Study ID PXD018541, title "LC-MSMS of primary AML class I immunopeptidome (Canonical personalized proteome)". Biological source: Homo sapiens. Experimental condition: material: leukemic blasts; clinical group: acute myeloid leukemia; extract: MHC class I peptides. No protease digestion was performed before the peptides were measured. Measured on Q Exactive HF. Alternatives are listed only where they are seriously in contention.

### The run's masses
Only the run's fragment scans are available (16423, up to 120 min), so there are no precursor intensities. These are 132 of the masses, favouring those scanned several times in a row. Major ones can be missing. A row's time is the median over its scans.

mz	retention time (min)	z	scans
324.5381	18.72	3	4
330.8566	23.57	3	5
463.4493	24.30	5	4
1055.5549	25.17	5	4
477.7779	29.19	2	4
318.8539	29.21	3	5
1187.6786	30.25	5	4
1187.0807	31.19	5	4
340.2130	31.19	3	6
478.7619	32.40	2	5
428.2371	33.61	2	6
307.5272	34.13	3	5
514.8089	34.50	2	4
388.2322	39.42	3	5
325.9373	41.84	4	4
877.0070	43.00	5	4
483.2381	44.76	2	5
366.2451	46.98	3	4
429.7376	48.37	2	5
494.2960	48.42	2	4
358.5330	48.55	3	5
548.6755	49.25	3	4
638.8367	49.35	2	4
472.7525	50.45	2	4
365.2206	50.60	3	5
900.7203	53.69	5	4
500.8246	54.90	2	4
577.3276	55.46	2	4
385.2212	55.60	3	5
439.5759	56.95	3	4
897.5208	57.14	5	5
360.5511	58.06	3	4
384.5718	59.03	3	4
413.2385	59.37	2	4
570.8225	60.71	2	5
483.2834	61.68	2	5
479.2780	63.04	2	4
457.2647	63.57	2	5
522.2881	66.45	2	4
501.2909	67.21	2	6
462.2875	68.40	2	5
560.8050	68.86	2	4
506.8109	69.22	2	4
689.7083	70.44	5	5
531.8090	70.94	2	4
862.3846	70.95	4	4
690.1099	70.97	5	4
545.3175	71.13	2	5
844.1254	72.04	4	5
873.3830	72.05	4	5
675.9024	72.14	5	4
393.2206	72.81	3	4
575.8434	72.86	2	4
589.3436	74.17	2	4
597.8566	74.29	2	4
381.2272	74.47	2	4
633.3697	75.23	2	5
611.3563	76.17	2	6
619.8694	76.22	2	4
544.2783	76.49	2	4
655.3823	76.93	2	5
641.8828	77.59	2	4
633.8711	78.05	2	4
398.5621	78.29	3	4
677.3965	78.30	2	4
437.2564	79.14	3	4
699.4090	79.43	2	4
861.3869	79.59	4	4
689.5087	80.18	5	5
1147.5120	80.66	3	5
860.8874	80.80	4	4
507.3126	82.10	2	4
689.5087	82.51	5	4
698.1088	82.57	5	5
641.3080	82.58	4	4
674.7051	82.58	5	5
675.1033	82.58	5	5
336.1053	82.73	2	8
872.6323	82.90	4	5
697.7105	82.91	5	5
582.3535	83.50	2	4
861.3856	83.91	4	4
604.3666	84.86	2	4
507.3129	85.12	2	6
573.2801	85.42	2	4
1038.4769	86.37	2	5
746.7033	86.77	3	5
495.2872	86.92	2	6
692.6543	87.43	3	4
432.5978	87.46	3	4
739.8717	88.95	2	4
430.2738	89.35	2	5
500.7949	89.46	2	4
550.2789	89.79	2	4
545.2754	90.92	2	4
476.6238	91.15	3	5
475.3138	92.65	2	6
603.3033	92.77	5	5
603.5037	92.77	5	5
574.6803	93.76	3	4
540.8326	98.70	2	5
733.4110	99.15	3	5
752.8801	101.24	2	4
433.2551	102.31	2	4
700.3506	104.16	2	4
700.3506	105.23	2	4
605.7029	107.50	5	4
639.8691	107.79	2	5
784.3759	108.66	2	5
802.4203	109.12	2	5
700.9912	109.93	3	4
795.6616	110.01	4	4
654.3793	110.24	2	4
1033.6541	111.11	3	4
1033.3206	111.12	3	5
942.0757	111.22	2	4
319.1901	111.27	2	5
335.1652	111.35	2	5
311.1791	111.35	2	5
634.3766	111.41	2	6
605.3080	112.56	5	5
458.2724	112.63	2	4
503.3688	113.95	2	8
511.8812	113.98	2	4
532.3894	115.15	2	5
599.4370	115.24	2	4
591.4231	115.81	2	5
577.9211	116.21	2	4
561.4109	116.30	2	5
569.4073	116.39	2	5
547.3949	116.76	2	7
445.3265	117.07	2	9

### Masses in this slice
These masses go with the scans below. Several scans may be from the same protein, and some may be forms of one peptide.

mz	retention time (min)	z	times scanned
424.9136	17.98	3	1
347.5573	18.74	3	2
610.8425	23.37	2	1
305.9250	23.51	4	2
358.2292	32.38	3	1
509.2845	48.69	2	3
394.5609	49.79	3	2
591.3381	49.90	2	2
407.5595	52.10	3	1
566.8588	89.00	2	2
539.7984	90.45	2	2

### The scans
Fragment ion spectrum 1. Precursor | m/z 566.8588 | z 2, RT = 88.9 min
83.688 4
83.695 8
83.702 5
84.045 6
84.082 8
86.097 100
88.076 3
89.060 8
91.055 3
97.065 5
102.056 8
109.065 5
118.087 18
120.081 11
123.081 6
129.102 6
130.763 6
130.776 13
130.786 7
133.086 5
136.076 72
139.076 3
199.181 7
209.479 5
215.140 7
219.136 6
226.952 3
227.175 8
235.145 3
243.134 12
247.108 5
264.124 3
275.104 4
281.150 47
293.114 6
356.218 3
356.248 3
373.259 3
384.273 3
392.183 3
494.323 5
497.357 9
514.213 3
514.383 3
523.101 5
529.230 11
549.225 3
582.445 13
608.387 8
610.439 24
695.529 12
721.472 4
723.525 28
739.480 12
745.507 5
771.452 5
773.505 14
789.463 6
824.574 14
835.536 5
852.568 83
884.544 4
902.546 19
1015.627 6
Labelled peaks: 118.087 -> y1 +V | 281.150 -> y2 +Y | 384.273 -> b3 +RVK | 497.357 -> b4 +L | 610.439 -> b5 +I | 723.525 -> b6 +L | 852.568 -> b7 +E | 1015.627 -> b8 +Y | 392.183 -> y3-18 | 835.536 -> b7-17 | 582.445 -> a5 | 695.529 -> a6 | 824.574 -> a7 | 199.181 -> internal-LI-28 | 215.140 -> internal-LE-28 | 227.175 -> internal-LI | 243.134 -> internal-LE | 275.104 -> internal-EY-18 | 293.114 -> internal-EY | 356.218 -> internal-ILE | 84.045 -> imm(E-18) | 84.082 -> imm(K-17) | 86.097 -> imm(L/I) | 102.056 -> imm(E) | 136.076 -> imm(Y)
Call: RVKLILEYV
Estimated confidence: secure, 99%

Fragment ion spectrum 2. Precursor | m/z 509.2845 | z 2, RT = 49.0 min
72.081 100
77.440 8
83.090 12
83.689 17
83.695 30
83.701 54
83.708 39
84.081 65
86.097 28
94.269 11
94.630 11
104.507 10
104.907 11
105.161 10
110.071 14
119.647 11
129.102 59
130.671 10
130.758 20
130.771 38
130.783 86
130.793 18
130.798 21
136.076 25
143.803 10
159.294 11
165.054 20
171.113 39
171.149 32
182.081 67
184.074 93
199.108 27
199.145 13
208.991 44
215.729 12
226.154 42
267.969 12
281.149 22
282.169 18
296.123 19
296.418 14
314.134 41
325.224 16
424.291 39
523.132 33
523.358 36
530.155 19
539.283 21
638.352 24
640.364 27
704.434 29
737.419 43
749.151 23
Labelled peaks: 182.081 -> y1 +Y | 281.149 -> y2 +V | 704.434 -> y6 | 199.108 -> b2 +PT | 314.134 -> b3 +D | 539.283 -> b5 +PK | 638.352 -> b6 +V | 737.419 -> b7 +V | 296.123 -> b3-18 | 171.113 -> a2 | 325.224 -> internal-PKV | 424.291 -> internal-PKVV | 523.358 -> internal-PKVVV | 72.081 -> imm(V) | 84.081 -> imm(K-17) | 136.076 -> imm(Y)
Call: PTDPKVVVY
Estimated confidence: secure, 99%

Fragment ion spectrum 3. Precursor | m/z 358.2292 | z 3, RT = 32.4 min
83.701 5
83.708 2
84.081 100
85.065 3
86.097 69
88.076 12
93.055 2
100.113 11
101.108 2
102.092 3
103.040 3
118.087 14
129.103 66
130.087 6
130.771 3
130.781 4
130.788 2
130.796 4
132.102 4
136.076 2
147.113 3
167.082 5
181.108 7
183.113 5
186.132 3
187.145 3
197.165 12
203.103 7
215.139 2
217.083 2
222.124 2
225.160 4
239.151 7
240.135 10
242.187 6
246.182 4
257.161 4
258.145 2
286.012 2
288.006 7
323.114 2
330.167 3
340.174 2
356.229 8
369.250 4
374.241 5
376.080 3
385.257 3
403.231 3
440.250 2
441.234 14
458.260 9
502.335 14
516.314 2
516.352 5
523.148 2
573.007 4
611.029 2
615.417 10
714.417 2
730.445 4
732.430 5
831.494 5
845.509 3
Labelled peaks: 118.087 -> y1 +V | 246.182 -> y2 +K | 374.241 -> y3 +Q | 502.335 -> y4 +K | 615.417 -> y5 +L | 730.445 -> y6 +D | 831.494 -> y7 +T | 242.187 -> b2 +KI | 458.260 -> b4 +TD | 356.229 -> y3-18 | 225.160 -> b2-17 | 440.250 -> b4-18 | 441.234 -> b4-17 | 101.108 -> a1 | 330.167 -> internal-ITD | 385.257 -> internal-KQK | 84.081 -> imm(K-17) | 86.097 -> imm(L/I)
Call: KITDLKQKV
Estimated confidence: secure, 99%

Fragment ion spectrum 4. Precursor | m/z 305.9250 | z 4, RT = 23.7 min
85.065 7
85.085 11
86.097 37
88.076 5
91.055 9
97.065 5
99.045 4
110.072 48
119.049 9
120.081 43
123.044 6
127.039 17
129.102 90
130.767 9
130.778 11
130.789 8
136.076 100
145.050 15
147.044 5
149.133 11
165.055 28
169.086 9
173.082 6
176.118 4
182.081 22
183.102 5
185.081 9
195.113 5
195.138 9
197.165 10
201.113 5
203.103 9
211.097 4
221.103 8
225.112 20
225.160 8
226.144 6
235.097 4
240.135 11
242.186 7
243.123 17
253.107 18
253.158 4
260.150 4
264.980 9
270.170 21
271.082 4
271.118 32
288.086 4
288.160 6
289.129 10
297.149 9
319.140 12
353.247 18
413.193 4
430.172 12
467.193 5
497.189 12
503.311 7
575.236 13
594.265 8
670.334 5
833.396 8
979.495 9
Labelled peaks: 182.081 -> y1 +Y | 319.140 -> y2 +H | 594.265 -> y4 +FQ | 979.495 -> y7 +KEK | 242.186 -> b2 +KL | 430.172 -> y3-17 | 833.396 -> y6-18 | 225.160 -> b2-17 | 413.193 -> internal-FQH | 86.097 -> imm(L/I) | 110.072 -> imm(H) | 120.081 -> imm(F) | 136.076 -> imm(Y)
Call: KLKEKFQHY
Estimated confidence: secure, 99%

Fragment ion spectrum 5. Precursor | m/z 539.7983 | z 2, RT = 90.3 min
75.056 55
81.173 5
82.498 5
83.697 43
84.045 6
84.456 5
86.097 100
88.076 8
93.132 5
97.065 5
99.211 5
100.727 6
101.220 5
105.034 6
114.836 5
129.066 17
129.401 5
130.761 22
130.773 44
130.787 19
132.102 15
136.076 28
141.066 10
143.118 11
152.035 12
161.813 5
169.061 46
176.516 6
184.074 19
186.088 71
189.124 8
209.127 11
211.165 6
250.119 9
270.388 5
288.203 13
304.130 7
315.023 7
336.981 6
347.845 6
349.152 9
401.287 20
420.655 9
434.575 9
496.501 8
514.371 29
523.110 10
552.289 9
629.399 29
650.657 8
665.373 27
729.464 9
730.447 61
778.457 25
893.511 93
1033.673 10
Labelled peaks: 132.102 -> y1 +L | 288.203 -> y2 +R | 401.287 -> y3 +L | 514.371 -> y4 +L | 629.399 -> y5 +D | 730.447 -> y6 +T | 893.511 -> y7 +Y | 186.088 -> b2 +GQ | 349.152 -> b3 +Y | 169.061 -> b2-17 | 84.045 -> imm(Q-17) | 86.097 -> imm(L/I) | 136.076 -> imm(Y)
Call: GQYTDLLRL
Estimated confidence: secure, 99%

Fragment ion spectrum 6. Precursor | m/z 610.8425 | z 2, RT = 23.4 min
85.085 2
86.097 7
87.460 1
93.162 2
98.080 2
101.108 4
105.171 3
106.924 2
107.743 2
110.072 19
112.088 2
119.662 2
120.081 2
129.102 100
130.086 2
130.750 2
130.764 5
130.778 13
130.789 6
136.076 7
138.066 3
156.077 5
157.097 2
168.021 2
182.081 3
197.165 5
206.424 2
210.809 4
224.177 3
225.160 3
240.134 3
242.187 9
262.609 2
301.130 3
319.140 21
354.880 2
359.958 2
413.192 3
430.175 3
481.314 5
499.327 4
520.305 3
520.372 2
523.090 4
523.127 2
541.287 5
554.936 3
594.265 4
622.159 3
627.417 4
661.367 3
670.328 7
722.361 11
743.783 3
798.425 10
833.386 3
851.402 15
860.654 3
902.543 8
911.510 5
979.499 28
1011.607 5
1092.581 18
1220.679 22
Same neutral mass as scan 4, in a different charge state and at about the same time. Shared peaks include scan 4's b2, y1, y2, y4 and y7.
Labelled peaks: 182.081 -> y1 +Y | 319.140 -> y2 +H | 594.265 -> y4 +FQ | 722.361 -> y5 +K | 851.402 -> y6 +E | 979.499 -> y7 +K | 1092.581 -> y8 +L | 242.187 -> b2 +KL | 499.327 -> b4 +KE | 627.417 -> b5 +K | 902.543 -> b7 +FQ | 520.305 -> b8^2 +H | 301.130 -> y2-18 | 430.175 -> y3-17 | 833.386 -> y6-18 | 224.177 -> b2-18 | 225.160 -> b2-17 | 481.314 -> b4-18 | 101.108 -> a1 | 1220.679 -> parent | 413.192 -> internal-FQH | 541.287 -> internal-KFQH | 86.097 -> imm(L/I) | 110.072 -> imm(H) | 120.081 -> imm(F) | 136.076 -> imm(Y)
Call: KLKEKFQHY
Estimated confidence: secure, 99%

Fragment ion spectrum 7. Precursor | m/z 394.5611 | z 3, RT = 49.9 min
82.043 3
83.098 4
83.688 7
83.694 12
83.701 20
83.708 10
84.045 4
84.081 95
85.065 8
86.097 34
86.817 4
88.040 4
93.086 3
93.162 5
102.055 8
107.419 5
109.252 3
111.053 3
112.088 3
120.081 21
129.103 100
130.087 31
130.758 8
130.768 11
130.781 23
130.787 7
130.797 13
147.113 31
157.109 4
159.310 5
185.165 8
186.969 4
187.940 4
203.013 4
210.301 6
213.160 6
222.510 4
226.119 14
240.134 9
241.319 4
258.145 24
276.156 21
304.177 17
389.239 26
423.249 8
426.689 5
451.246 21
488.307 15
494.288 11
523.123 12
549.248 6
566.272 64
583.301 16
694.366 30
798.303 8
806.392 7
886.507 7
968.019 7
Labelled peaks: 147.113 -> y1 +K | 276.156 -> y2 +E | 389.239 -> y3 +I | 488.307 -> y4 +V | 304.177 -> b2 +RF | 451.246 -> b3 +F | 566.272 -> b4 +D | 694.366 -> b5 +K | 129.103 -> y1-18 | 130.087 -> y1-17 | 258.145 -> y2-18 | 549.248 -> b4-17 | 423.249 -> a3 | 185.165 -> internal-VI-28 | 213.160 -> internal-VI | 84.045 -> imm(E-18) | 84.081 -> imm(K-17) | 86.097 -> imm(L/I) | 88.040 -> imm(D) | 102.055 -> imm(E) | 112.088 -> imm(R-17) | 120.081 -> imm(F)
Call: RFFDKVIEK
Estimated confidence: secure, 99%

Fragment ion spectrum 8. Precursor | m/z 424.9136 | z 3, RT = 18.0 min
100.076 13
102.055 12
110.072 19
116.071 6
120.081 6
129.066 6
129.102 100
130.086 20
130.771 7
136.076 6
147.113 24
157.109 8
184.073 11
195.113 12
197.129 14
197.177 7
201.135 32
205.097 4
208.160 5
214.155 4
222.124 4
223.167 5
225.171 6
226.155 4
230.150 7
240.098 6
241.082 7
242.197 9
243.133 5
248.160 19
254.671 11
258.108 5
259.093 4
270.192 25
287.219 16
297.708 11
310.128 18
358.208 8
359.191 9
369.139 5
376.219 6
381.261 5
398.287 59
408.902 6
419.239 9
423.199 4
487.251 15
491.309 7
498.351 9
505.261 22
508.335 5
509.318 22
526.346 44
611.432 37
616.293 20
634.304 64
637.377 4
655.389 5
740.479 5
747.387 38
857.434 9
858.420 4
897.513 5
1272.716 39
Labelled peaks: 147.113 -> y1 +K | 248.160 -> y2 +T | 376.219 -> y3 +Q | 505.261 -> y4 +E | 634.304 -> y5 +E | 747.387 -> y6 +I | 270.192 -> b2 +RL | 398.287 -> b3 +K | 526.346 -> b4 +Q | 897.513 -> b7 +IEE | 129.102 -> y1-18 | 130.086 -> y1-17 | 230.150 -> y2-18 | 116.071 -> y2-17^2 | 358.208 -> y3-18 | 359.191 -> y3-17 | 487.251 -> y4-18 | 616.293 -> y5-18 | 857.434 -> y7-18 | 858.420 -> y7-17 | 381.261 -> b3-17 | 508.335 -> b4-18 | 509.318 -> b4-17 | 254.671 -> b4-18^2 | 242.197 -> a2 | 498.351 -> a4 | 419.239 -> parent-17^3 | 240.098 -> internal-EQ-18 | 241.082 -> internal-EE-18 | 243.133 -> internal-IE | 258.108 -> internal-EQ | 259.093 -> internal-EE | 102.055 -> imm(E)
Call: RLKQIEEQTK
Estimated confidence: secure, 99%

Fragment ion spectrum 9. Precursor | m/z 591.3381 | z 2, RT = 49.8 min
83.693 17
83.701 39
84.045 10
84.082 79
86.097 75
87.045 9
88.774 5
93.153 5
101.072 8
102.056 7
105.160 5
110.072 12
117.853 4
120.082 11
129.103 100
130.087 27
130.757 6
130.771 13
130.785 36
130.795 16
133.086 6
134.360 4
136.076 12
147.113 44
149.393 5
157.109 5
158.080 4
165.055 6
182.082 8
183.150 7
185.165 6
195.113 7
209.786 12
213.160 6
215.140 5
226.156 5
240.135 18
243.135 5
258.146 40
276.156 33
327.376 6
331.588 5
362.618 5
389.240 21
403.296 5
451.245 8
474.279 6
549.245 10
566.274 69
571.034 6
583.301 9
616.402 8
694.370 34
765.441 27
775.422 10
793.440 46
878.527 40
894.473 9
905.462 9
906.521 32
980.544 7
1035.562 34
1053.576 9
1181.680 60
Same neutral mass as scan 7, in a different charge state and at about the same time. Shared peaks include that scan's b3, b4, b5, y1, y2 and y3.
Labelled peaks: 147.113 -> y1 +K | 276.156 -> y2 +E | 389.240 -> y3 +I | 616.402 -> y5 +KV | 451.245 -> b3 +RFF | 566.274 -> b4 +D | 694.370 -> b5 +K | 793.440 -> b6 +V | 906.521 -> b7 +I | 1035.562 -> b8 +E | 129.103 -> y1-18 | 130.087 -> y1-17 | 258.146 -> y2-18 | 549.245 -> b4-17 | 775.422 -> b6-18 | 765.441 -> a6 | 878.527 -> a7 | 185.165 -> internal-VI-28 | 213.160 -> internal-VI | 215.140 -> internal-IE-28 | 243.135 -> internal-IE | 84.045 -> imm(E-18) | 84.082 -> imm(K-17) | 86.097 -> imm(L/I) | 102.056 -> imm(E) | 120.082 -> imm(F)
Call: RFFDKVIEK
Estimated confidence: secure, 99%

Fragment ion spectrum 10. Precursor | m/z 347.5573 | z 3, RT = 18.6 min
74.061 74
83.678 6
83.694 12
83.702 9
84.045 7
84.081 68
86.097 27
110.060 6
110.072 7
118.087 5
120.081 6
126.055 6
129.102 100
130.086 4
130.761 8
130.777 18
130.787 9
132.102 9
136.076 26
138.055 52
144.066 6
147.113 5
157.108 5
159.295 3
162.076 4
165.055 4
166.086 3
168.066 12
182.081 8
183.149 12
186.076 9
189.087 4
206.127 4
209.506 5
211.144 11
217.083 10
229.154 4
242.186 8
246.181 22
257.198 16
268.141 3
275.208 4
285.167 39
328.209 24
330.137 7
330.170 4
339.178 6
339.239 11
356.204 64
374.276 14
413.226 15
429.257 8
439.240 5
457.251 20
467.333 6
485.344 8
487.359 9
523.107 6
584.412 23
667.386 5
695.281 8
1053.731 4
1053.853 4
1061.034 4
Labelled peaks: 118.087 -> y1 +V | 246.181 -> y2 +K | 374.276 -> y3 +K | 487.359 -> y4 +L | 584.412 -> y5 +P | 285.167 -> b2 +RQ | 356.204 -> b3 +A | 457.251 -> b4 +T | 667.386 -> b6 +PL | 229.154 -> y2-17 | 268.141 -> b2-17 | 339.178 -> b3-17 | 439.240 -> b4-18 | 328.209 -> a3 | 429.257 -> a4 | 339.239 -> internal-PLK | 467.333 -> internal-PLKK | 74.061 -> imm(T) | 84.045 -> imm(Q-17) | 84.081 -> imm(K-17) | 86.097 -> imm(L/I)
Call: RQATPLKKV
Estimated confidence: secure, 99%

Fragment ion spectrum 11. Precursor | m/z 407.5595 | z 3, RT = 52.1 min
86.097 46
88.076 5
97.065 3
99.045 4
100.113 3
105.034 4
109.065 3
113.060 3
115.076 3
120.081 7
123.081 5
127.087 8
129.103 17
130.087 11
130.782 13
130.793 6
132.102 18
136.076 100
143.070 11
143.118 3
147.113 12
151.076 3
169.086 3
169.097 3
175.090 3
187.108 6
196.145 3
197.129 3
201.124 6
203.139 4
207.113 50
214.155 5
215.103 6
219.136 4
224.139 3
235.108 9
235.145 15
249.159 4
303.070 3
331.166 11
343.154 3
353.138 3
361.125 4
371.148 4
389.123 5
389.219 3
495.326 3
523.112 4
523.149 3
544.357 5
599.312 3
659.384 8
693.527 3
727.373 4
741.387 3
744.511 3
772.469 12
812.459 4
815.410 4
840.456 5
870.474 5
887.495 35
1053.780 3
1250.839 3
Labelled peaks: 147.113 -> y1 +K | 544.357 -> y4 +RQL | 659.384 -> y5 +D | 772.469 -> y6 +L | 887.495 -> y7 +D | 235.108 -> b2 +AY | 129.103 -> y1-18 | 130.087 -> y1-17 | 870.474 -> y7-17 | 815.410 -> b7-18 | 207.113 -> a2 | 187.108 -> internal-VD-28 | 215.103 -> internal-VD | 86.097 -> imm(L/I) | 136.076 -> imm(Y)
Call: AYVDLDRQLK
Estimated confidence: secure, 99%

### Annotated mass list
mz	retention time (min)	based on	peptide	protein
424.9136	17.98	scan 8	RLKQIEEQTK	MSN
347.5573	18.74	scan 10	RQATPLKKV	DCAF13
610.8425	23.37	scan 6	KLKEKFQHY	DCAF13
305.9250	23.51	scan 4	KLKEKFQHY	DCAF13
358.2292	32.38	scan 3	KITDLKQKV	GTF2I
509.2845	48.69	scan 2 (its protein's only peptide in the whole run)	PTDPKVVVY	CRYBG1 (rests on one peptide)
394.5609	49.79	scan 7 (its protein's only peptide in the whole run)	RFFDKVIEK	RABL3 (rests on one peptide)
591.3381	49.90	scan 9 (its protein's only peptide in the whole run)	RFFDKVIEK	RABL3 (rests on one peptide)
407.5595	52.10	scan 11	AYVDLDRQLK	HOOK3
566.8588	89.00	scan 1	RVKLILEYV	COPS6
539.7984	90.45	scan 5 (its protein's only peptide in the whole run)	GQYTDLLRL	PPP1CB (rests on one peptide)

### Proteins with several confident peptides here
- Scans 4, 6 and 10: 2 peptides of DDB1- and CUL4-associated factor 13 (DCAF13, Q9NV06). These scans cover residues 227-235 and 376-384 of its 445 residues.